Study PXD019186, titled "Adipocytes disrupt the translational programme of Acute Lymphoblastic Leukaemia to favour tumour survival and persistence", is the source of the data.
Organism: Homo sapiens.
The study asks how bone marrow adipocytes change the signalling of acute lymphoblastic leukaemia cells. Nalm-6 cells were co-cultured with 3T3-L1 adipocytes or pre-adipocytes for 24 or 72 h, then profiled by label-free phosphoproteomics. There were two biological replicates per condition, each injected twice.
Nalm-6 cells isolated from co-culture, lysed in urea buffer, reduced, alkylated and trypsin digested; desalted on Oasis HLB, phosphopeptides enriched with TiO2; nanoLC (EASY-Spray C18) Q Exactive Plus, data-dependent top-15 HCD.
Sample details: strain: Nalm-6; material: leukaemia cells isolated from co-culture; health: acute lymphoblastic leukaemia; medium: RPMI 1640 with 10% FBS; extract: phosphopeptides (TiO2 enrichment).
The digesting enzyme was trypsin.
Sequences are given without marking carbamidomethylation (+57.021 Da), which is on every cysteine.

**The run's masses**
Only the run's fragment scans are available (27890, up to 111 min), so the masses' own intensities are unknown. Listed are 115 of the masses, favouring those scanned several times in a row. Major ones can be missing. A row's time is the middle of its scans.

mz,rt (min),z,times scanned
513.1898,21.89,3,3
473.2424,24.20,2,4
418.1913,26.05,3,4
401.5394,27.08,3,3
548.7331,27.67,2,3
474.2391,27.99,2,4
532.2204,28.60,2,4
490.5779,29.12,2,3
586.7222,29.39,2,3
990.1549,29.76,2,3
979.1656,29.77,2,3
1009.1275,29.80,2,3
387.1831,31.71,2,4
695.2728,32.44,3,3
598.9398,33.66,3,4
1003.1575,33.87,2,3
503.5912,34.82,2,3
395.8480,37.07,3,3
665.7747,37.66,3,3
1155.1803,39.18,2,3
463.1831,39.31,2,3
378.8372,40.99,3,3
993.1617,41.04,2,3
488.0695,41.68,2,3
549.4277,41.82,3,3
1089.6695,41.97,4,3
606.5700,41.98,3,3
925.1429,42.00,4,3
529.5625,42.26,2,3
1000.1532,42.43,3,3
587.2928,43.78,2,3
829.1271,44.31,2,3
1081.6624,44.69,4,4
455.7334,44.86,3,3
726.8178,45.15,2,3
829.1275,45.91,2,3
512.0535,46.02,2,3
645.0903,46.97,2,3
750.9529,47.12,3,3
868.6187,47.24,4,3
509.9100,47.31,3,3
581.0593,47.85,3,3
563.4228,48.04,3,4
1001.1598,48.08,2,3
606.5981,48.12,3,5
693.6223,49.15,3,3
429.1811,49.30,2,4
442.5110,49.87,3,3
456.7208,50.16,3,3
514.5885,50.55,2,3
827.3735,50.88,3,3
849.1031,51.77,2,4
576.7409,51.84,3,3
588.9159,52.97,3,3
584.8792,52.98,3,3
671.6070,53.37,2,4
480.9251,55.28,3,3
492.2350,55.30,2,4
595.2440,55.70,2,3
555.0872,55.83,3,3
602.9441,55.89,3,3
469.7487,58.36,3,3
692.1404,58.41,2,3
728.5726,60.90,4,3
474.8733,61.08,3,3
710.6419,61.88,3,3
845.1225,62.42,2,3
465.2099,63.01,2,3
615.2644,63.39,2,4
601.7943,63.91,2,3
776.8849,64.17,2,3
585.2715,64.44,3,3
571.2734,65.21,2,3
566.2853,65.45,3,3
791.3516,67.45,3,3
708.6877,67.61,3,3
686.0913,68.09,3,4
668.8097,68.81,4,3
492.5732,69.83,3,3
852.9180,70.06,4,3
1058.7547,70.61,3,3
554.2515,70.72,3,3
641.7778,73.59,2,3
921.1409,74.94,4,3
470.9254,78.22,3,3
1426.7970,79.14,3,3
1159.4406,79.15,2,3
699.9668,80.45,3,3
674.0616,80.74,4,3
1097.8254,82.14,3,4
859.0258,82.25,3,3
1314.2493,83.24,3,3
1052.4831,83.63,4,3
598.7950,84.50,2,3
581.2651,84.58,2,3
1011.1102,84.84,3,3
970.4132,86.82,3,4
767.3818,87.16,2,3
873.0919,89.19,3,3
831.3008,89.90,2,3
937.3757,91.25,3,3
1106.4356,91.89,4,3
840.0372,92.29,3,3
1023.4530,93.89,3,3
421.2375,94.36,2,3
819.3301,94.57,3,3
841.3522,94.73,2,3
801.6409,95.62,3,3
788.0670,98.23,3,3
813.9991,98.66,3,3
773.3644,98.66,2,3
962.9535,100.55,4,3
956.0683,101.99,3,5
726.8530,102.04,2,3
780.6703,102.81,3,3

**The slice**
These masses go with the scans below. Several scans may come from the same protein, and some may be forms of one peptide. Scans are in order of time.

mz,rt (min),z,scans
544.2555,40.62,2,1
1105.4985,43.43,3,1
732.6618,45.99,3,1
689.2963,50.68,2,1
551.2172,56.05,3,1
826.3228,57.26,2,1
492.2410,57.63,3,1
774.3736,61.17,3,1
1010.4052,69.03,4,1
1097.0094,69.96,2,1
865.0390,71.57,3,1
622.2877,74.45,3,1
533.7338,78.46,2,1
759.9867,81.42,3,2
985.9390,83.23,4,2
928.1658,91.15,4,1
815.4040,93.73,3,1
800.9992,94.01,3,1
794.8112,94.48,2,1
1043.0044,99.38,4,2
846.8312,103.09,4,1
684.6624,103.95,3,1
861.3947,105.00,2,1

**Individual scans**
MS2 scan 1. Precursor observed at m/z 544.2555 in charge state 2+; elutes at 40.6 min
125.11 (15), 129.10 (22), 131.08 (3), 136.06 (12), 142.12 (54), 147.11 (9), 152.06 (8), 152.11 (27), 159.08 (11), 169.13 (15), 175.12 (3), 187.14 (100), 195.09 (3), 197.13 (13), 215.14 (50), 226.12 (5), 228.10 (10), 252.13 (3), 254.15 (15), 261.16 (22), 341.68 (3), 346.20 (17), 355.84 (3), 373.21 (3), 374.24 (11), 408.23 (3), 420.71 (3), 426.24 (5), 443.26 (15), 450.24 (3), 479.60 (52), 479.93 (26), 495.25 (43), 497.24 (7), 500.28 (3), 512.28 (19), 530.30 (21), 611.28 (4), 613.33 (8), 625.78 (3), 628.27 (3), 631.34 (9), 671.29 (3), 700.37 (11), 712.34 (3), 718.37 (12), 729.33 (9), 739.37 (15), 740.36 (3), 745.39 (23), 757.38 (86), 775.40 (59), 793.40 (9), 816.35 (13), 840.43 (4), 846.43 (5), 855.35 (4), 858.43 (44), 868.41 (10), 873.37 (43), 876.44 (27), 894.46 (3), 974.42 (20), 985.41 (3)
Top hit: LTGSTSS(+79.97)LNK (prob. 0.90) / LTGSTS(+79.97)SLNK (prob. 0.10)
The site of the modification is ambiguous.
From: Isoform 2 of Exocyst complex component 1 (EXOC1, Q9NV70-2) (or a close relative)
Annotation, taking the likeliest candidate:
125.11 15 none
129.10 22 y1-H2O
131.08 3 int TG-CO
136.06 12 none
142.12 54 none
147.11 9 y1
152.06 8 none
152.11 27 none
159.08 11 int TG
169.13 15 none
175.12 3 none
187.14 100 a2
195.09 3 none
197.13 13 b2-H2O
215.14 50 b2
226.12 5 none
228.10 10 none
252.13 3 none
254.15 15 b3-H2O
261.16 22 y2
341.68 3 none
346.20 17 none
355.84 3 none
373.21 3 none
374.24 11 y3
408.23 3 none
420.71 3 none
426.24 5 none
443.26 15 y4-H3PO4
450.24 3 none
479.60 52 none
479.93 26 none
495.25 43 none
497.24 7 none
500.28 3 none
512.28 19 none
530.30 21 y5-H3PO4
611.28 4 none
613.33 8 none
625.78 3 none
628.27 3 y5
631.34 9 y6-H3PO4
671.29 3 none
700.37 11 none
712.34 3 none
718.37 12 y7-H3PO4
729.33 9 none
739.37 15 none
740.36 3 none
745.39 23 none
757.38 86 none
775.40 59 y8-H3PO4
793.40 9 none
816.35 13 y7
840.43 4 none
846.43 5 none
855.35 4 y8-H2O
858.43 44 none
868.41 10 none
873.37 43 y8
876.44 27 y9-H3PO4
894.46 3 none
974.42 20 y9
985.41 3 none

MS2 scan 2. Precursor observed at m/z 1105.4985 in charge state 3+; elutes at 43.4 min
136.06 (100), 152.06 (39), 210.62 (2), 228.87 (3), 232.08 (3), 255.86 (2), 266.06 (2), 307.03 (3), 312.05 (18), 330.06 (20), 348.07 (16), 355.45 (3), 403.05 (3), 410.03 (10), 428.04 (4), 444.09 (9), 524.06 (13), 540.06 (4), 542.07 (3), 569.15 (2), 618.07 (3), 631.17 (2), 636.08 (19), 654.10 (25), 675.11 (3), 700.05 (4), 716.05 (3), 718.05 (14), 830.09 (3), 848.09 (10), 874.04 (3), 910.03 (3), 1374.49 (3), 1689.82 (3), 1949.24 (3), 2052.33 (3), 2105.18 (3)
Top hit: not identified

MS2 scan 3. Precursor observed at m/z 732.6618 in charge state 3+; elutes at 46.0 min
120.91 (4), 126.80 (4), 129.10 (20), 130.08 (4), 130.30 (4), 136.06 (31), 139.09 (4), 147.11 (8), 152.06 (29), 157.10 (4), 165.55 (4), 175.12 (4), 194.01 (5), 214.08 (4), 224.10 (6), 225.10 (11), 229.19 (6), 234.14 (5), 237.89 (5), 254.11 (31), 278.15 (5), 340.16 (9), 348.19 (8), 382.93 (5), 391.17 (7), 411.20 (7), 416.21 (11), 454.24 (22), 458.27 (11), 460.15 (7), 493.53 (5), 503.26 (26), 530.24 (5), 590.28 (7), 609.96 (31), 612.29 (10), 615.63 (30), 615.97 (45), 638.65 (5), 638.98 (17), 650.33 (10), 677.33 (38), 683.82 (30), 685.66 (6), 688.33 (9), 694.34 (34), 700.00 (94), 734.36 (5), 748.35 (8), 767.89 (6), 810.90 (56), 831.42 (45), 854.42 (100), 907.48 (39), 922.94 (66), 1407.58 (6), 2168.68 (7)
Top hit: S(+79.97)PSHSSSNRPFTPPTSTGGSK (prob. 0.85)
From: Mediator of RNA polymerase II transcription subunit 1 (MED1, Q15648)
Annotation:
120.91 4 none
126.80 4 none
129.10 20 y1-H2O
130.08 4 y1-NH3
130.30 4 none
136.06 31 none
139.09 4 none
147.11 8 y1
152.06 29 none
157.10 4 none
165.55 4 none
175.12 4 none
194.01 5 none
214.08 4 none
224.10 6 none
225.10 11 int SH
229.19 6 none
234.14 5 y2
237.89 5 none
254.11 31 b3-H3PO4
278.15 5 none
340.16 9 none
348.19 8 y4
382.93 5 none
391.17 7 b4-H3PO4
411.20 7 none
416.21 11 y9 2+
454.24 22 none
458.27 11 none
460.15 7 none
493.53 5 none
503.26 26 none
530.24 5 none
590.28 7 none
609.96 31 none
612.29 10 none
615.63 30 y18 3+
615.97 45 y18 3+ 13C
638.65 5 none
638.98 17 none
650.33 10 none
677.33 38 none
683.82 30 none
685.66 6 none
688.33 9 none
694.34 34 none
700.00 94 p-H3PO4 3+
734.36 5 y8
748.35 8 none
767.89 6 none
810.90 56 y16 2+
831.42 45 y9
854.42 100 y17 2+
907.48 39 none
922.94 66 y18 2+
1407.58 6 none
2168.68 7 none

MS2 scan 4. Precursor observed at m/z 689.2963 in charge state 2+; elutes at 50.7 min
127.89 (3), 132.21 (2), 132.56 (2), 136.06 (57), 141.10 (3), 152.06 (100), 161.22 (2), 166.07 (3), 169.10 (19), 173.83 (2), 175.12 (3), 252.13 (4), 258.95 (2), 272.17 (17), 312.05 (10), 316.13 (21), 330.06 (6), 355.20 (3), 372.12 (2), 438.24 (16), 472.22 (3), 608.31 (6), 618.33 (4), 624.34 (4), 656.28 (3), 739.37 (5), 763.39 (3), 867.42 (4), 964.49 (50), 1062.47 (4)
Top hit: PAM(+15.99)PQDSVPS(+79.97)PR (prob. 0.95)
From: ATP-citrate synthase (ACLY, P53396)
Annotation:
127.89 3 none
132.21 2 none
132.56 2 none
136.06 57 none
141.10 3 a2
152.06 100 none
161.22 2 none
166.07 3 none
169.10 19 b2
173.83 2 none
175.12 3 y1
252.13 4 b3-CH4SO
258.95 2 none
272.17 17 y2
312.05 10 none
316.13 21 b3
330.06 6 none
355.20 3 none
372.12 2 none
438.24 16 y4-H3PO4
472.22 3 none
608.31 6 none
618.33 4 none
624.34 4 y6-H3PO4
656.28 3 b6
739.37 5 y7-H3PO4
763.39 3 none
867.42 4 y8-H3PO4
964.49 50 y9-H3PO4
1062.47 4 y9

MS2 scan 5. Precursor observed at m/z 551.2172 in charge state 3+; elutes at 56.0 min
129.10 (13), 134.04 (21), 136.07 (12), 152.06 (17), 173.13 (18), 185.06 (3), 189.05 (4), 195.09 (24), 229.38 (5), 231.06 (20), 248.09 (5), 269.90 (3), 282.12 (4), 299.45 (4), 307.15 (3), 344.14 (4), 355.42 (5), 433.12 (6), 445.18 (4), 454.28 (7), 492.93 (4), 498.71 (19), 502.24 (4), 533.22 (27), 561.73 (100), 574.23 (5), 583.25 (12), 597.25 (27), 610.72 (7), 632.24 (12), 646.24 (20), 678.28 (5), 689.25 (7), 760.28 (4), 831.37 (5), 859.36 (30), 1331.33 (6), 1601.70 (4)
Top hit: HGSYEDAVHS(+79.97)GALND (prob. 0.99)
From: T-complex protein 1 subunit alpha (TCP1, P17987)
Annotation:
129.10 13 none
134.04 21 y1
136.07 12 none
152.06 17 none
173.13 18 none
185.06 3 none
189.05 4 none
195.09 24 b2
229.38 5 none
231.06 20 y2-NH3
248.09 5 y2
269.90 3 none
282.12 4 b3
299.45 4 none
307.15 3 none
344.14 4 y3-NH3
355.42 5 none
433.12 6 int HS(+79.97)GA
445.18 4 b4
454.28 7 none
492.93 4 none
498.71 19 b9 2+
502.24 4 none
533.22 27 b10-H3PO4 2+
561.73 100 b11-H3PO4 2+
574.23 5 b5
583.25 12 none
597.25 27 b12-H3PO4 2+
610.72 7 b11 2+
632.24 12 none
646.24 20 b12 2+
678.28 5 none
689.25 7 b6
760.28 4 b7
831.37 5 a8
859.36 30 b8
1331.33 6 none
1601.70 4 none

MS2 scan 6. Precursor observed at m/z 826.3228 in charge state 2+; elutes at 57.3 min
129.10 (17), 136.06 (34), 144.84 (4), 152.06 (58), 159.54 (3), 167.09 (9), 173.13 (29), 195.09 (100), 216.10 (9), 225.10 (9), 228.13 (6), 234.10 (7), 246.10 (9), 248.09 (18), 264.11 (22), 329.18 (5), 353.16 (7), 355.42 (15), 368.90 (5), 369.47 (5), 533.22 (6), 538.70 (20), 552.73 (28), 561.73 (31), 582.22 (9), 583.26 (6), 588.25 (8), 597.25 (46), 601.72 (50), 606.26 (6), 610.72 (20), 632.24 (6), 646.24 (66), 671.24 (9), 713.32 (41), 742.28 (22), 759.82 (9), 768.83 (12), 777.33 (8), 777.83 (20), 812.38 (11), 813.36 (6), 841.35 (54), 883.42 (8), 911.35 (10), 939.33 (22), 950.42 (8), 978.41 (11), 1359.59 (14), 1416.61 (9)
Same neutral mass as scan 5, at another charge. A modification may sit on another residue here, which would move the fragments between the two sites. Recurring here: scan 5's b2, b11 2+, b12 2+ and y2.
Top hit: HGS(+79.97)YEDAVHSGALND (prob. 0.99)
From: T-complex protein 1 subunit alpha (TCP1, P17987)
Annotation:
129.10 17 none
136.06 34 none
144.84 4 none
152.06 58 none
159.54 3 none
167.09 9 a2
173.13 29 none
195.09 100 b2
216.10 9 int SGA
225.10 9 int HS
228.13 6 int LN
234.10 7 none
246.10 9 none
248.09 18 y2
264.11 22 b3-H3PO4
329.18 5 int SGAL
353.16 7 int HSGA
355.42 15 none
368.90 5 none
369.47 5 none
533.22 6 b10-H3PO4 2+
538.70 20 b9 2+
552.73 28 none
561.73 31 b11-H3PO4 2+
582.22 9 b10 2+
583.26 6 none
588.25 8 none
597.25 46 b12-H3PO4 2+
601.72 50 b11-H2O 2+
606.26 6 none
610.72 20 b11 2+
632.24 6 none
646.24 66 b12 2+
671.24 9 b6-H3PO4
713.32 41 y7
742.28 22 b7-H3PO4
759.82 9 b14 2+
768.83 12 none
777.33 8 p-H3PO4 2+
777.83 20 none
812.38 11 y8
813.36 6 none
841.35 54 b8-H3PO4
883.42 8 y9
911.35 10 none
939.33 22 b8
950.42 8 none
978.41 11 b9-H3PO4
1359.59 14 y13-H3PO4
1416.61 9 y14-H3PO4

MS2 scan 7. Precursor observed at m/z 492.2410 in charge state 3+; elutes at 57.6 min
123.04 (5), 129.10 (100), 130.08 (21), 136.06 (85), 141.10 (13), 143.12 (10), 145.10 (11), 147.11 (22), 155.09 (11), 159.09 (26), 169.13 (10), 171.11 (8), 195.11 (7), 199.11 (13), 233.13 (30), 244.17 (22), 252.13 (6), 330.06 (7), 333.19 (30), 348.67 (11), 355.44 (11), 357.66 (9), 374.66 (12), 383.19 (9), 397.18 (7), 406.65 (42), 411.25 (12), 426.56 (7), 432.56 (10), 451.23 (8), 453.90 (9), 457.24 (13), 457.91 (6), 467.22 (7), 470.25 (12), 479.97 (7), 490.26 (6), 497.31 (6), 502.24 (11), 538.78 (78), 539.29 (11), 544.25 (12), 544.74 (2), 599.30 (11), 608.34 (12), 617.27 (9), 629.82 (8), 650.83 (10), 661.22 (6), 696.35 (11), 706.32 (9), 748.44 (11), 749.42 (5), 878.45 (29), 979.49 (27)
Top hit: KTAPTLS(+79.97)PEHWK (prob. 0.99)
From: Chromosome alignment-maintaining phosphoprotein 1 (CHAMP1, Q96JM3)
Annotation:
123.04 5 none
129.10 100 y1-H2O
130.08 21 y1-NH3
136.06 85 none
141.10 13 none
143.12 10 none
145.10 11 none
147.11 22 y1
155.09 11 none
159.09 26 W immonium
169.13 10 none
171.11 8 none
195.11 7 none
199.11 13 none
233.13 30 none
244.17 22 none
252.13 6 none
330.06 7 none
333.19 30 y2
348.67 11 y5 2+
355.44 11 none
357.66 9 none
374.66 12 none
383.19 9 y6-H3PO4 2+
397.18 7 none
406.65 42 none
411.25 12 none
426.56 7 none
432.56 10 none
451.23 8 none
453.90 9 none
457.24 13 none
457.91 6 none
467.22 7 none
470.25 12 y3
479.97 7 none
490.26 6 y8-H3PO4 2+
497.31 6 none
502.24 11 none
538.78 78 y9-H3PO4 2+
539.29 11 none
544.25 12 none
544.74 2 none
599.30 11 y4
608.34 12 none
617.27 9 none
629.82 8 none
650.83 10 none
661.22 6 none
696.35 11 y5
706.32 9 none
748.44 11 none
749.42 5 none
878.45 29 y7-H3PO4
979.49 27 y8-H3PO4

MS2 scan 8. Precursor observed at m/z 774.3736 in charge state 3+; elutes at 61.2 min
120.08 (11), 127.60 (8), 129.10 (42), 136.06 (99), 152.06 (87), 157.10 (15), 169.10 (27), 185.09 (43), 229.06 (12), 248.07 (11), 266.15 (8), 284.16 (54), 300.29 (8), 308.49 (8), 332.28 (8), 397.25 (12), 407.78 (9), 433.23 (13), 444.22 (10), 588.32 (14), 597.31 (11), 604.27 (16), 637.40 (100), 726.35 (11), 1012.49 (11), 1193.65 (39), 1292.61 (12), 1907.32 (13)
Top hit: SPVLSNTTTEPASTMS(+79.97)PPPAKK (prob. 0.45) / SPVLSNTTTEPAST(+79.97)MSPPPAKK (prob. 0.05) / SPVLSNTTTEPAS(+79.97)TMSPPPAKK (prob. 0.05)
The site of the modification is ambiguous.
From: Ubiquitin carboxyl-terminal hydrolase 36 (USP36, Q9P275), if the peptide is right
Annotation, taking the likeliest candidate:
120.08 11 none
127.60 8 none
129.10 42 y1-H2O
136.06 99 none
152.06 87 none
157.10 15 a2
169.10 27 none
185.09 43 b2
229.06 12 none
248.07 11 none
266.15 8 b3-H2O
284.16 54 b3
300.29 8 none
308.49 8 none
332.28 8 none
397.25 12 b4
407.78 9 none
433.23 13 none
444.22 10 none
588.32 14 none
597.31 11 y12-H3PO4 2+
604.27 16 none
637.40 100 y6
726.35 11 none
1012.49 11 b10-H2O
1193.65 39 y12-H3PO4
1292.61 12 none
1907.32 13 none

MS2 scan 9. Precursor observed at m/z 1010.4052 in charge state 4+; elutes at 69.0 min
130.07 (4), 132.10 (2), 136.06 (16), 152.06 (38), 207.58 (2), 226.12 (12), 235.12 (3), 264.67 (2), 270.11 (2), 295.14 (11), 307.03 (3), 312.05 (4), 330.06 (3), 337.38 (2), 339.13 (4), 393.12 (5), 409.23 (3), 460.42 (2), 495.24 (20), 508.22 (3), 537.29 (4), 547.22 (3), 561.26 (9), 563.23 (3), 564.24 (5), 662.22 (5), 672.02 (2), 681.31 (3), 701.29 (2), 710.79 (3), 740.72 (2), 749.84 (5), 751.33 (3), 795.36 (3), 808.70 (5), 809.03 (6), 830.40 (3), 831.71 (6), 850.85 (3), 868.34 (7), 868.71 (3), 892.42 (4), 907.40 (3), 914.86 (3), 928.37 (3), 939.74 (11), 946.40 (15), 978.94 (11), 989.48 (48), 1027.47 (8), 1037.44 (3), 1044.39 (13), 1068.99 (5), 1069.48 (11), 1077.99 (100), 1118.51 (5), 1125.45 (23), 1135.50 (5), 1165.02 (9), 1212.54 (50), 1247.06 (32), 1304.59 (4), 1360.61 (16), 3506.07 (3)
Top hit: WAPHS(+79.97)PTAS(+79.97)QPQS(+79.97)PGDPTSLEEHGGEEPPEEQPHR (prob. 0.80)
From: Isoform 4 of Microtubule cross-linking factor 1 (MTCL1, Q9Y4B5-4), if the peptide is right
Annotation:
130.07 4 none
132.10 2 none
136.06 16 none
152.06 38 none
207.58 2 none
226.12 12 int QP
235.12 3 int PH
264.67 2 none
270.11 2 int PGD
295.14 11 none
307.03 3 none
312.05 4 none
330.06 3 none
337.38 2 none
339.13 4 none
393.12 5 int S(+79.97)QP
409.23 3 y3
460.42 2 none
495.24 20 y8 2+
508.22 3 none
537.29 4 y4
547.22 3 none
561.26 9 b5-H3PO4
563.23 3 b10-H3PO4 2+
564.24 5 none
662.22 5 int PQS(+79.97)PGD
672.02 2 none
681.31 3 y12 2+
701.29 2 none
710.79 3 none
740.72 2 none
749.84 5 y13 2+
751.33 3 none
795.36 3 y6
808.70 5 y22 3+
809.03 6 none
830.40 3 b8-H3PO4
831.71 6 none
850.85 3 none
868.34 7 none
868.71 3 none
892.42 4 y7
907.40 3 none
914.86 3 none
928.37 3 b8
939.74 11 none
946.40 15 none
978.94 11 y17 2+
989.48 48 y8
1027.47 8 none
1037.44 3 none
1044.39 13 none
1068.99 5 y19-H2O 2+
1069.48 11 y19-NH3 2+
1077.99 100 y19 2+
1118.51 5 y9
1125.45 23 b10-H3PO4
1135.50 5 y20 2+
1165.02 9 none
1212.54 50 y22 2+
1247.06 32 y23-H3PO4 2+
1304.59 4 y11
1360.61 16 none
3506.07 3 none

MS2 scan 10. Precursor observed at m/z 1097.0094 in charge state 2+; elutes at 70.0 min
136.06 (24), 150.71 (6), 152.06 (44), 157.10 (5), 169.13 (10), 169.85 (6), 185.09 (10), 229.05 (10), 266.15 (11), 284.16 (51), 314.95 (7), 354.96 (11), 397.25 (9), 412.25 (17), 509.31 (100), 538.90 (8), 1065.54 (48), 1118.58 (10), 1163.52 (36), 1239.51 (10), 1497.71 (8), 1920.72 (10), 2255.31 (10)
Top hit: SPVLSNTTTEPASTMS(+79.97)PPPAK (prob. 0.70) / SPVLSNTTTEPAST(+79.97)MSPPPAK (prob. 0.10) / SPVLSNTTTEPAS(+79.97)TMSPPPAK (prob. 0.05)
The site of the modification is ambiguous.
From: Ubiquitin carboxyl-terminal hydrolase 36 (USP36, Q9P275)
Annotation, taking the likeliest candidate:
136.06 24 none
150.71 6 none
152.06 44 none
157.10 5 a2
169.13 10 none
169.85 6 none
185.09 10 b2
229.05 10 none
266.15 11 b3-H2O
284.16 51 b3
314.95 7 none
354.96 11 none
397.25 9 b4
412.25 17 y4
509.31 100 y5
538.90 8 none
1065.54 48 y11-H3PO4
1118.58 10 none
1163.52 36 y11
1239.51 10 none
1497.71 8 y15-H3PO4
1920.72 10 none
2255.31 10 none

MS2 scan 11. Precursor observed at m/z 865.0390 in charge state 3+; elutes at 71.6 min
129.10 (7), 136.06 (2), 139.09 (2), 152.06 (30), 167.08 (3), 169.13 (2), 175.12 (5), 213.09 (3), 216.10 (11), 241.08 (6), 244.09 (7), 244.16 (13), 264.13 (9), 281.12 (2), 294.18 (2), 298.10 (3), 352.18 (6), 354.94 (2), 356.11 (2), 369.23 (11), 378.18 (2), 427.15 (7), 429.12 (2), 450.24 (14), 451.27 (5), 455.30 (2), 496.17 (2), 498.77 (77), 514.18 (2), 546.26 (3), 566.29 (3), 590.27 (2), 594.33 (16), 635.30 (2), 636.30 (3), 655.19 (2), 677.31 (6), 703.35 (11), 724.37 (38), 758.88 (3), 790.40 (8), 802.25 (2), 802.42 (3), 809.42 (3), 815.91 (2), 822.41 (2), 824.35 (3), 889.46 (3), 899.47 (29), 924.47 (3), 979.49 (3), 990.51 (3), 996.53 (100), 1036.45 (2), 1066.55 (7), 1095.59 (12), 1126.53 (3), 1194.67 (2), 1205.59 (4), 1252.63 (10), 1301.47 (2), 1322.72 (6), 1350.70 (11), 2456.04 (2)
Top hit: NEDS(+79.97)DEDEEKGAVVPPVHDIYR (prob. 0.99)
From: Cleavage stimulation factor subunit 3 (CSTF3, Q12996)
Annotation:
129.10 7 none
136.06 2 none
139.09 2 none
152.06 30 none
167.08 3 none
169.13 2 none
175.12 5 y1
213.09 3 none
216.10 11 a2
241.08 6 none
244.09 7 b2
244.16 13 none
264.13 9 none
281.12 2 none
294.18 2 int VPP
298.10 3 none
352.18 6 y5 2+
354.94 2 none
356.11 2 none
369.23 11 none
378.18 2 none
427.15 7 none
429.12 2 none
450.24 14 y7 2+
451.27 5 y3
455.30 2 none
496.17 2 none
498.77 77 y8 2+
514.18 2 none
546.26 3 int PPVHD
566.29 3 y4
590.27 2 none
594.33 16 none
635.30 2 none
636.30 3 none
655.19 2 none
677.31 6 none
703.35 11 y5
724.37 38 none
758.88 3 none
790.40 8 none
802.25 2 none
802.42 3 y6
809.42 3 none
815.91 2 none
822.41 2 none
824.35 3 none
889.46 3 none
899.47 29 y7
924.47 3 none
979.49 3 y8-NH3
990.51 3 none
996.53 100 y8
1036.45 2 none
1066.55 7 none
1095.59 12 y9
1126.53 3 y20-H3PO4 2+
1194.67 2 y10
1205.59 4 none
1252.63 10 none
1301.47 2 b12-H3PO4
1322.72 6 y12
1350.70 11 none
2456.04 2 none

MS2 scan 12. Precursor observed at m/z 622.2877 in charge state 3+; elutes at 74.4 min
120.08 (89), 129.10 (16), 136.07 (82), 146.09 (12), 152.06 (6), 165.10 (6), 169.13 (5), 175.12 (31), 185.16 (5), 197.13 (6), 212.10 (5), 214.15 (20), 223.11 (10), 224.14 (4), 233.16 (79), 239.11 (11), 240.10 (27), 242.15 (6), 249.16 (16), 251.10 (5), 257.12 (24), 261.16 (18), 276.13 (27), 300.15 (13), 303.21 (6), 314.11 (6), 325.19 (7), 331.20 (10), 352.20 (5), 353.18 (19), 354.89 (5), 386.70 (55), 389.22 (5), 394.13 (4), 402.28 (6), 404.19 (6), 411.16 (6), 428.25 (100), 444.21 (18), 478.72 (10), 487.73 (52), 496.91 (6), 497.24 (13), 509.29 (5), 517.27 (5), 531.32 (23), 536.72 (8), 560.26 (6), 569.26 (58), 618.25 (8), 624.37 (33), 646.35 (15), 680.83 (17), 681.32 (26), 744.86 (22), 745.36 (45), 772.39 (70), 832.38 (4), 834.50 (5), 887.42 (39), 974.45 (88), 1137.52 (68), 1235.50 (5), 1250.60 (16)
Top hit: LFQQIYSDGS(+79.97)DEVKR (prob. 0.99)
From: Protein SGT1 homolog (SUGT1, Q9Y2Z0)
Annotation:
120.08 89 F immonium
129.10 16 none
136.07 82 Y immonium
146.09 12 none
152.06 6 none
165.10 6 none
169.13 5 none
175.12 31 y1
185.16 5 none
197.13 6 none
212.10 5 none
214.15 20 int QI-CO
223.11 10 int YS-CO
224.14 4 none
233.16 79 a2
239.11 11 none
240.10 27 none
242.15 6 int QI
249.16 16 none
251.10 5 int YS
257.12 24 int QQ
261.16 18 b2
276.13 27 int FQ
300.15 13 none
303.21 6 y2
314.11 6 none
325.19 7 none
331.20 10 none
352.20 5 none
353.18 19 none
354.89 5 none
386.70 55 y7-H3PO4 2+
389.22 5 b3
394.13 4 none
402.28 6 y3
404.19 6 int FQQ
411.16 6 none
428.25 100 none
444.21 18 y8-H3PO4 2+
478.72 10 none
487.73 52 y9-H3PO4 2+
496.91 6 none
497.24 13 none
509.29 5 none
517.27 5 b4
531.32 23 y4
536.72 8 y9 2+
560.26 6 none
569.26 58 y10-H3PO4 2+
618.25 8 y10 2+
624.37 33 none
646.35 15 y5
680.83 17 none
681.32 26 none
744.86 22 none
745.36 45 none
772.39 70 y7-H3PO4
832.38 4 none
834.50 5 none
887.42 39 y8-H3PO4
974.45 88 y9-H3PO4
1137.52 68 y10-H3PO4
1235.50 5 y10
1250.60 16 y11-H3PO4

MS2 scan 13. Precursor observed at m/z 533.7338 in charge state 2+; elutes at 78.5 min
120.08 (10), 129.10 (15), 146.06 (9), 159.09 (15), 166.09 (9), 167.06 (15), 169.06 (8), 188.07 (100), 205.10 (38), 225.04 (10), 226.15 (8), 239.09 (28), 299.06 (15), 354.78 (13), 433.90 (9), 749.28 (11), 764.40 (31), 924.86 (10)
Top hit: KPSGS(+79.97)PDLW (prob. 0.75) / KPS(+79.97)GSPDLW (prob. 0.15)
The site of the modification is ambiguous.
From: Chromosome alignment-maintaining phosphoprotein 1 (CHAMP1, Q96JM3)
Annotation, taking the likeliest candidate:
120.08 10 none
129.10 15 none
146.06 9 none
159.09 15 W immonium
166.09 9 none
167.06 15 none
169.06 8 none
188.07 100 none
205.10 38 y1
225.04 10 none
226.15 8 b2
239.09 28 none
299.06 15 none
354.78 13 none
433.90 9 none
749.28 11 b7
764.40 31 b8-H3PO4
924.86 10 none

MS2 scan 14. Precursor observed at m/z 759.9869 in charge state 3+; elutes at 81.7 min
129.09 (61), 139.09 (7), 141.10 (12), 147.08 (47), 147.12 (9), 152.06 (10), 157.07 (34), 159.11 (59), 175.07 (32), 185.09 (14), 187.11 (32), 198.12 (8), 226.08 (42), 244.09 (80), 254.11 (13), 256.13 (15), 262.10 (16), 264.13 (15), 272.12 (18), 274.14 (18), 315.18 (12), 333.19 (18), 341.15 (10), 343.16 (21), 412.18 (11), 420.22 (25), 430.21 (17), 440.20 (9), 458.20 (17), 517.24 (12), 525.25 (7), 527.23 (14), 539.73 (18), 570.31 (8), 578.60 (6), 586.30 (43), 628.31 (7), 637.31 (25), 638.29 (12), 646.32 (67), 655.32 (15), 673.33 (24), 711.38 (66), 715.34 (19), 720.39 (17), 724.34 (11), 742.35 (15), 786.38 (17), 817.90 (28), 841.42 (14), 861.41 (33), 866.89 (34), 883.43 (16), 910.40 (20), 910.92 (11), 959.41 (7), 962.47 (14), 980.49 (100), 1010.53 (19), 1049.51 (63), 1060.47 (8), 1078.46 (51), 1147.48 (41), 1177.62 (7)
Top hit: SSSVSPSSWKS(+79.97)PPAS(+79.97)PESWK (prob. 0.95)
From: Chromosome alignment-maintaining phosphoprotein 1 (CHAMP1, Q96JM3)
Annotation:
129.09 61 none
139.09 7 none
141.10 12 none
147.08 47 a2
147.12 9 none
152.06 10 none
157.07 34 none
159.11 59 none
175.07 32 b2
185.09 14 int SP
187.11 32 int SV
198.12 8 none
226.08 42 none
244.09 80 b3-H2O
254.11 13 int SPS-H2O
256.13 15 none
262.10 16 b3
264.13 15 none
272.12 18 int SPS
274.14 18 none
315.18 12 none
333.19 18 y2
341.15 10 none
343.16 21 b4-H2O
412.18 11 none
420.22 25 y3
430.21 17 none
440.20 9 none
458.20 17 int PSSW
517.24 12 none
525.25 7 none
527.23 14 none
539.73 18 y9 2+
570.31 8 none
578.60 6 none
586.30 43 int PSSWK
628.31 7 y5-H2O
637.31 25 none
638.29 12 y11-H3PO4 2+
646.32 67 y5
655.32 15 none
673.33 24 none
711.38 66 none
715.34 19 y6-H3PO4
720.39 17 none
724.34 11 none
742.35 15 none
786.38 17 y7-H3PO4
817.90 28 none
841.42 14 none
861.41 33 none
866.89 34 y15-H3PO4 2+
883.43 16 y8-H3PO4
910.40 20 y16-H3PO4 2+
910.92 11 none
959.41 7 y16 2+
962.47 14 none
980.49 100 y9-H3PO4
1010.53 19 none
1049.51 63 none
1060.47 8 y9-H2O
1078.46 51 y9
1147.48 41 y10-H3PO4
1177.62 7 none

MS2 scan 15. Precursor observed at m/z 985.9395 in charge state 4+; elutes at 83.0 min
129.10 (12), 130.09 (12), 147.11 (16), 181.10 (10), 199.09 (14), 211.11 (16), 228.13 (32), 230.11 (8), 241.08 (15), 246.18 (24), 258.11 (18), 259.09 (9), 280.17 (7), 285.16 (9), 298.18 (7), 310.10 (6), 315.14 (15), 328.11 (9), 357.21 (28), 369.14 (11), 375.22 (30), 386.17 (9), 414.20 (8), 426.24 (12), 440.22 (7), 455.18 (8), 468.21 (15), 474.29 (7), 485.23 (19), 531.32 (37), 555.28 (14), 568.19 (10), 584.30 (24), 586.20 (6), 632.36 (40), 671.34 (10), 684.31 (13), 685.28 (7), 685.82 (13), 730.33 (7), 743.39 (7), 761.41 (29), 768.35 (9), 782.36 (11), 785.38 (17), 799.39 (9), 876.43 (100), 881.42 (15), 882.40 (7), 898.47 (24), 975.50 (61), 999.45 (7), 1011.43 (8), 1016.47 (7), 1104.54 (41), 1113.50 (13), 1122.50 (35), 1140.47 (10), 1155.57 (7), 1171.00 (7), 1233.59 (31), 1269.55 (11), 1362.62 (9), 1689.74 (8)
Top hit: VQGEAVSNIQENTQTPTVQEES(+79.97)EEEEVDETGVEVK (prob. 0.45) / VQGEAVSNIQENTQTPT(+79.97)VQEESEEEEVDETGVEVK (prob. 0.25) / VQGEAVSNIQENTQT(+79.97)PTVQEESEEEEVDETGVEVK (prob. 0.25)
The site of the modification is ambiguous.
From: Nascent polypeptide-associated complex subunit alpha (NACA, Q13765)
Annotation, taking the likeliest candidate:
129.10 12 y1-H2O
130.09 12 y1-NH3
147.11 16 y1
181.10 10 none
199.09 14 none
211.11 16 b2-NH3
228.13 32 b2
230.11 8 int TQ
241.08 15 none
246.18 24 y2
258.11 18 int QE
259.09 9 none
280.17 7 int PTV-H2O
285.16 9 b3
298.18 7 int PTV
310.10 6 none
315.14 15 none
328.11 9 none
357.21 28 y3-H2O
369.14 11 none
375.22 30 y3
386.17 9 int QGEA
414.20 8 b4
426.24 12 int PTVQ
440.22 7 none
455.18 8 none
468.21 15 b5-NH3
474.29 7 y4
485.23 19 b5
531.32 37 y5
555.28 14 int PTVQE
568.19 10 none
584.30 24 b6
586.20 6 none
632.36 40 y6
671.34 10 b7
684.31 13 none
685.28 7 none
685.82 13 none
730.33 7 none
743.39 7 y7-H2O
761.41 29 y7
768.35 9 b8-NH3
782.36 11 none
785.38 17 b8
799.39 9 none
876.43 100 y8
881.42 15 none
882.40 7 none
898.47 24 b9
975.50 61 y9
999.45 7 none
1011.43 8 none
1016.47 7 none
1104.54 41 y10
1113.50 13 none
1122.50 35 y20-H3PO4 2+
1140.47 10 none
1155.57 7 b11
1171.00 7 none
1233.59 31 y11
1269.55 11 none
1362.62 9 y12
1689.74 8 y15-H3PO4

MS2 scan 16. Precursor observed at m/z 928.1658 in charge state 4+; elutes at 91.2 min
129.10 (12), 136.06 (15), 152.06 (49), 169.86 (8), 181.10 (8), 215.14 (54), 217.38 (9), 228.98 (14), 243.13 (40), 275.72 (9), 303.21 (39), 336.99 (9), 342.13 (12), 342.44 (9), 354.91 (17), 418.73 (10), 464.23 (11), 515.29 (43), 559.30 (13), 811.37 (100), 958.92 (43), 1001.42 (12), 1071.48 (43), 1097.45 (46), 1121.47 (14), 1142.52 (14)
Top hit: IEEDNLTYQHLLPES(+79.97)PEPSASHALSDYETSEK (prob. 0.50) / IEEDNLTY(+79.97)QHLLPESPEPSASHALSDYETSEK (prob. 0.05)
The site of the modification is ambiguous.
From: CDK5 regulatory subunit-associated protein 2 (CDK5RAP2, Q96SN8), if the peptide is right
Annotation, taking the likeliest candidate:
129.10 12 y1-H2O
136.06 15 none
152.06 49 none
169.86 8 none
181.10 8 none
215.14 54 a2
217.38 9 none
228.98 14 none
243.13 40 b2
275.72 9 none
303.21 39 none
336.99 9 none
342.13 12 none
342.44 9 none
354.91 17 none
418.73 10 none
464.23 11 y4
515.29 43 none
559.30 13 none
811.37 100 y15 2+
958.92 43 y18-H3PO4 2+
1001.42 12 none
1071.48 43 y9
1097.45 46 none
1121.47 14 none
1142.52 14 y10

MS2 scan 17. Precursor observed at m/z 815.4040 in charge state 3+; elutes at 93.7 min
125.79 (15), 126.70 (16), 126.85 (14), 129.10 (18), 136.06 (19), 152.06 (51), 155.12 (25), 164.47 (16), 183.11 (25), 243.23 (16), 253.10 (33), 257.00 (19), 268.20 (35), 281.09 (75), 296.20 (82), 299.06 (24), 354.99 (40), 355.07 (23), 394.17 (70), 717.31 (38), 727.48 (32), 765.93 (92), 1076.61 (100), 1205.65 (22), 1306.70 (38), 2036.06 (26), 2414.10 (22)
Top hit: S(+79.97)ILLGSGDSEVTEPDHPVLASIK (prob. 0.90)
From: Zinc finger and BTB domain-containing protein 2 (ZBTB2, Q8N680)
Annotation:
125.79 15 none
126.70 16 none
126.85 14 none
129.10 18 y1-H2O
136.06 19 none
152.06 51 none
155.12 25 none
164.47 16 none
183.11 25 b2-H3PO4
243.23 16 none
253.10 33 a2
257.00 19 none
268.20 35 none
281.09 75 b2
296.20 82 b3-H3PO4
299.06 24 none
354.99 40 none
355.07 23 none
394.17 70 b3
717.31 38 none
727.48 32 y7
765.93 92 none
1076.61 100 y10
1205.65 22 y11
1306.70 38 y12
2036.06 26 none
2414.10 22 none

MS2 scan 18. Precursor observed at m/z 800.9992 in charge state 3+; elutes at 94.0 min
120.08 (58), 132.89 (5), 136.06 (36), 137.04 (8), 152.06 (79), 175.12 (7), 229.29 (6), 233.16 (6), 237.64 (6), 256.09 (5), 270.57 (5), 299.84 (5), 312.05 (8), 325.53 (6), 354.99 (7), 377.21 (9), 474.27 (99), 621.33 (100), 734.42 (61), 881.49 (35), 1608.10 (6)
Top hit: ESTDGSTNSNSS(+79.97)DGTFIFPTTR (prob. 0.25) / ESTDGSTNSNS(+79.97)SDGTFIFPTTR (prob. 0.15) / ESTDGS(+79.97)TNSNSSDGTFIFPTTR (prob. 0.10) / ES(+79.97)TDGSTNSNSSDGTFIFPTTR (prob. 0.10)
The site of the modification is ambiguous.
From: Regulating synaptic membrane exocytosis protein 3 (RIMS3, Q9UJD0), if the peptide is right
Annotation, taking the likeliest candidate:
120.08 58 F immonium
132.89 5 none
136.06 36 none
137.04 8 none
152.06 79 none
175.12 7 y1
229.29 6 none
233.16 6 none
237.64 6 y4 2+
256.09 5 none
270.57 5 none
299.84 5 none
312.05 8 none
325.53 6 none
354.99 7 none
377.21 9 y3
474.27 99 y4
621.33 100 y5
734.42 61 y6
881.49 35 y7
1608.10 6 none

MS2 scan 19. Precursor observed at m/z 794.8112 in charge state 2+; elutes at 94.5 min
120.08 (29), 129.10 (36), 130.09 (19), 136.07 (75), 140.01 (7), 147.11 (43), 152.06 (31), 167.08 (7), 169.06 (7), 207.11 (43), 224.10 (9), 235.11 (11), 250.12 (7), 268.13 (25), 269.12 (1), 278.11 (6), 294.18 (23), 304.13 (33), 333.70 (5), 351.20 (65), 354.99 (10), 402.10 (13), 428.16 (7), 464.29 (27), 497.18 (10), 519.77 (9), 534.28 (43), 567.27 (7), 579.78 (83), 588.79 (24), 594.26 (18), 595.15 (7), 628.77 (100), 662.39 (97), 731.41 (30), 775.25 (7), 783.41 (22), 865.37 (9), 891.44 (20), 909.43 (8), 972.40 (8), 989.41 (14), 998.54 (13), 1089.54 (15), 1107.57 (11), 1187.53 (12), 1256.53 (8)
Top hit: AYS(+79.97)PTCS(+79.97)PTLGFK (prob. 0.99)
From: Transcription factor Gibbin (AHDC1, Q5TGY3)
Annotation:
120.08 29 F immonium
129.10 36 y1-H2O
130.09 19 y1-NH3
136.07 75 none
140.01 7 none
147.11 43 y1
152.06 31 none
167.08 7 none
169.06 7 none
207.11 43 a2
224.10 9 none
235.11 11 b2
250.12 7 none
268.13 25 none
269.12 1 none
278.11 6 none
294.18 23 y2
304.13 33 b3-H3PO4
333.70 5 none
351.20 65 y3
354.99 10 none
402.10 13 b3
428.16 7 none
464.29 27 y4
497.18 10 none
519.77 9 none
534.28 43 none
567.27 7 none
579.78 83 none
588.79 24 none
594.26 18 y10 2+
595.15 7 none
628.77 100 y11-H3PO4 2+
662.39 97 y6
731.41 30 y7-H3PO4
775.25 7 none
783.41 22 none
865.37 9 none
891.44 20 y8-H3PO4
909.43 8 none
972.40 8 y8-NH3
989.41 14 y8
998.54 13 none
1089.54 15 y10-H3PO4
1107.57 11 none
1187.53 12 y10
1256.53 8 y11-H3PO4

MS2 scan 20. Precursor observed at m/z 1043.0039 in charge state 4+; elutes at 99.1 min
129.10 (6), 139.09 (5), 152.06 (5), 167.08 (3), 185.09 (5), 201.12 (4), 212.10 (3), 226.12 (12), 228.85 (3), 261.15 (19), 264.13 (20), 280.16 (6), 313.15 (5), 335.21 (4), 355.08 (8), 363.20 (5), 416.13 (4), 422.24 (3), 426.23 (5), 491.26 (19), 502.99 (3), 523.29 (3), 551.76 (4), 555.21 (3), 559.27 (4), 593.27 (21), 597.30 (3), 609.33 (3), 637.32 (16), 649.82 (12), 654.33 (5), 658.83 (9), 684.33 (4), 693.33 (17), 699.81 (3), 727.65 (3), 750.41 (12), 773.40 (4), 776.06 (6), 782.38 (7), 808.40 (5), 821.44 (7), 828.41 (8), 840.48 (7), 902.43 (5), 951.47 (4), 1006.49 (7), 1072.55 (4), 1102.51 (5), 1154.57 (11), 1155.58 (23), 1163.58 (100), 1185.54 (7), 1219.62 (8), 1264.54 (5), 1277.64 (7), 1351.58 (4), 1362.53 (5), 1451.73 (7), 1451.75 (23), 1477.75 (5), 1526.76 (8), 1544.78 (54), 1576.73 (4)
Top hit: S(+79.97)PPVQPHT(+79.97)PVTISLGTAPSLQNNQPVEFNHAINYVNK (prob. 0.85)
From: Paired amphipathic helix protein Sin3a (SIN3A, Q96ST3)
Annotation:
129.10 6 y1-H2O
139.09 5 none
152.06 5 none
167.08 3 b2-H3PO4
185.09 5 int PS
201.12 4 int VT
212.10 3 none
226.12 12 int QP
228.85 3 none
261.15 19 y2
264.13 20 b3-H3PO4
280.16 6 none
313.15 5 none
335.21 4 none
355.08 8 none
363.20 5 b4-H3PO4
416.13 4 int PHT(+79.97)
422.24 3 int PPVQ
426.23 5 int PSLQ
491.26 19 b5-H3PO4
502.99 3 none
523.29 3 y4
551.76 4 b10-H3PO4 2+
555.21 3 none
559.27 4 none
593.27 21 none
597.30 3 none
609.33 3 none
637.32 16 y5
649.82 12 none
654.33 5 none
658.83 9 b12-H3PO4 2+
684.33 4 none
693.33 17 none
699.81 3 none
727.65 3 none
750.41 12 y6
773.40 4 none
776.06 6 y20 3+
782.38 7 none
808.40 5 none
821.44 7 y7
828.41 8 y14-NH3 2+
840.48 7 none
902.43 5 none
951.47 4 none
1006.49 7 y17-NH3 2+
1072.55 4 y9
1102.51 5 b10-H3PO4
1154.57 11 y20-H2O 2+
1155.58 23 none
1163.58 100 y20 2+
1185.54 7 none
1219.62 8 y10
1264.54 5 none
1277.64 7 none
1351.58 4 none
1362.53 5 none
1451.73 7 none
1451.75 23 none
1477.75 5 none
1526.76 8 y13-H2O
1544.78 54 y13
1576.73 4 none

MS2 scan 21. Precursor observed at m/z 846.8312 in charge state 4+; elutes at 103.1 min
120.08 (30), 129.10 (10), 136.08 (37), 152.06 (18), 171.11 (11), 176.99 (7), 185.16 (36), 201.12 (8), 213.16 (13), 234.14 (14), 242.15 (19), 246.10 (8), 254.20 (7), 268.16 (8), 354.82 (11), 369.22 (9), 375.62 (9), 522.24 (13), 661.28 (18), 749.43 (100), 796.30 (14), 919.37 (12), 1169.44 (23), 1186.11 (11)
Top hit: VLQAMGYPTGFDADIECMS(+79.97)SDEKS(+79.97)DNESK (prob. 0.15) / VLQAMGYPTGFDADIECMSS(+79.97)DEKS(+79.97)DNESK (prob. 0.15) / VLQAMGYPT(+79.97)GFDADIECMSSDEKS(+79.97)DNESK (prob. 0.10) / VLQAMGY(+79.97)PTGFDADIECMSSDEKS(+79.97)DNESK (prob. 0.10)
The site of the modification is ambiguous.
From: Spermatid perinuclear RNA-binding protein (STRBP, Q96SI9), if the peptide is right
Annotation, taking the likeliest candidate:
120.08 30 F immonium
129.10 10 y1-H2O
136.08 37 Y immonium
152.06 18 none
171.11 11 none
176.99 7 none
185.16 36 a2
201.12 8 none
213.16 13 b2
234.14 14 y2
242.15 19 none
246.10 8 none
254.20 7 none
268.16 8 none
354.82 11 none
369.22 9 none
375.62 9 none
522.24 13 none
661.28 18 y6-H3PO4
749.43 100 none
796.30 14 none
919.37 12 none
1169.44 23 none
1186.11 11 none

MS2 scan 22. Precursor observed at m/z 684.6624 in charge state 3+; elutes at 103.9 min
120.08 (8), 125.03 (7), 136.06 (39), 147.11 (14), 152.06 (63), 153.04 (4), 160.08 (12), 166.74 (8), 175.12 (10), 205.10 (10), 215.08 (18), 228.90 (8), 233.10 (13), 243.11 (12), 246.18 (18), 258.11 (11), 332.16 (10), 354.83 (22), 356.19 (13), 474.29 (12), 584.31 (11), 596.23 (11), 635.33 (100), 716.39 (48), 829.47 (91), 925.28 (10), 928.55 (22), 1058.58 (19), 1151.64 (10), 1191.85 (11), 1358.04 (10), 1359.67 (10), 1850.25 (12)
Top hit: MTVVDS(+79.97)PGQEVLNQLDVK (prob. 0.90)
From: General transcription factor 3C polypeptide 2 (GTF3C2, Q8WUA4)
Annotation:
120.08 8 none
125.03 7 none
136.06 39 none
147.11 14 y1
152.06 63 none
153.04 4 none
160.08 12 none
166.74 8 none
175.12 10 none
205.10 10 a2
215.08 18 b2-H2O
228.90 8 none
233.10 13 b2
243.11 12 none
246.18 18 y2
258.11 11 none
332.16 10 b3
354.83 22 none
356.19 13 int LNQ
474.29 12 y4
584.31 11 none
596.23 11 none
635.33 100 none
716.39 48 y6
829.47 91 y7
925.28 10 none
928.55 22 y8
1058.58 19 none
1151.64 10 none
1191.85 11 none
1358.04 10 none
1359.67 10 none
1850.25 12 none

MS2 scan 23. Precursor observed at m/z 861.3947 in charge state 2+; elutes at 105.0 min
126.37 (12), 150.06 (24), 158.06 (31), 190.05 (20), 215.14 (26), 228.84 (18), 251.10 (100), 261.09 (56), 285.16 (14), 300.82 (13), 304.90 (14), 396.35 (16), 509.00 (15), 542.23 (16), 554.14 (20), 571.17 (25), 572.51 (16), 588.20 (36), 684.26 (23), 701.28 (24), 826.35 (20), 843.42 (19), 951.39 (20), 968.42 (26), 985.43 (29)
Top hit: (+43.01)-NNSNDIVNAIMELTM (prob. 0.35)
From: Nascent polypeptide-associated complex subunit alpha (NACA, Q13765), if the peptide is right
Annotation:
126.37 12 none
150.06 24 y1
158.06 31 b1
190.05 20 none
215.14 26 int LT
228.84 18 none
251.10 100 y2
261.09 56 int ME
285.16 14 int VNA
300.82 13 none
304.90 14 none
396.35 16 none
509.00 15 none
542.23 16 none
554.14 20 none
571.17 25 b5-NH3
572.51 16 none
588.20 36 b5
684.26 23 b6-NH3
701.28 24 b6
826.35 20 none
843.42 19 none
951.39 20 none
968.42 26 none
985.43 29 b9

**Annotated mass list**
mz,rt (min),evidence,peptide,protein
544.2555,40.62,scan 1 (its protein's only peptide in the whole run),LTGSTSS(+79.97)LNK (site uncertain),EXOC1 (or a close relative) (rests on one peptide)
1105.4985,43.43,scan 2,unknown,-
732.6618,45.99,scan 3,S(+79.97)PSHSSSNRPFTPPTSTGGSK,MED1
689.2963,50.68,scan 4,PAM(+15.99)PQDSVPS(+79.97)PR,ACLY
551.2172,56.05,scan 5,HGSYEDAVHS(+79.97)GALND,TCP1
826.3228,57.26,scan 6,HGS(+79.97)YEDAVHSGALND,TCP1
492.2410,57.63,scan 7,KTAPTLS(+79.97)PEHWK,CHAMP1
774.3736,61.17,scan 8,SPVLSNTTTEPASTMS(+79.97)PPPAKK (only a guess),"USP36, if the peptide is right"
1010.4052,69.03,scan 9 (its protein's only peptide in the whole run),WAPHS(+79.97)PTAS(+79.97)QPQS(+79.97)PGDPTSLEEHGGEEPPEEQPHR (uncertain),"MTCL1, if the peptide is right (rests on one peptide)"
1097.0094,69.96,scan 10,SPVLSNTTTEPASTMS(+79.97)PPPAK (site uncertain),USP36
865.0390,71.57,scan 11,NEDS(+79.97)DEDEEKGAVVPPVHDIYR,CSTF3
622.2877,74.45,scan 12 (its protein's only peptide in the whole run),LFQQIYSDGS(+79.97)DEVKR,SUGT1 (rests on one peptide)
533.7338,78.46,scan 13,KPSGS(+79.97)PDLW (site uncertain),CHAMP1
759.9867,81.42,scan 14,SSSVSPSSWKS(+79.97)PPAS(+79.97)PESWK,CHAMP1
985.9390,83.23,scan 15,VQGEAVSNIQENTQTPTVQEES(+79.97)EEEEVDETGVEVK (site uncertain),NACA
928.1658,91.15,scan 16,IEEDNLTYQHLLPES(+79.97)PEPSASHALSDYETSEK (only a guess),"CDK5RAP2, if the peptide is right"
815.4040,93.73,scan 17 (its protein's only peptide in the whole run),S(+79.97)ILLGSGDSEVTEPDHPVLASIK,ZBTB2 (rests on one peptide)
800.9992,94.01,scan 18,ESTDGSTNSNSS(+79.97)DGTFIFPTTR (only a guess),"RIMS3, if the peptide is right"
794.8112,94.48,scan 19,AYS(+79.97)PTCS(+79.97)PTLGFK,AHDC1
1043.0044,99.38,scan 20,S(+79.97)PPVQPHT(+79.97)PVTISLGTAPSLQNNQPVEFNHAINYVNK,SIN3A
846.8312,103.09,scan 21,VLQAMGYPTGFDADIECMS(+79.97)SDEKS(+79.97)DNESK (only a guess),"STRBP, if the peptide is right"
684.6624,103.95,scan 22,MTVVDS(+79.97)PGQEVLNQLDVK,GTF3C2
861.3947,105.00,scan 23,(+43.01)-NNSNDIVNAIMELTM (only a guess),"NACA, if the peptide is right"

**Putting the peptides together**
- Scans 7, 13 and 14: 3 peptides of Chromosome alignment-maintaining phosphoprotein 1 (CHAMP1, Q96JM3). These scans cover residues 372-391, 399-410 and 441-449 of its 812 residues.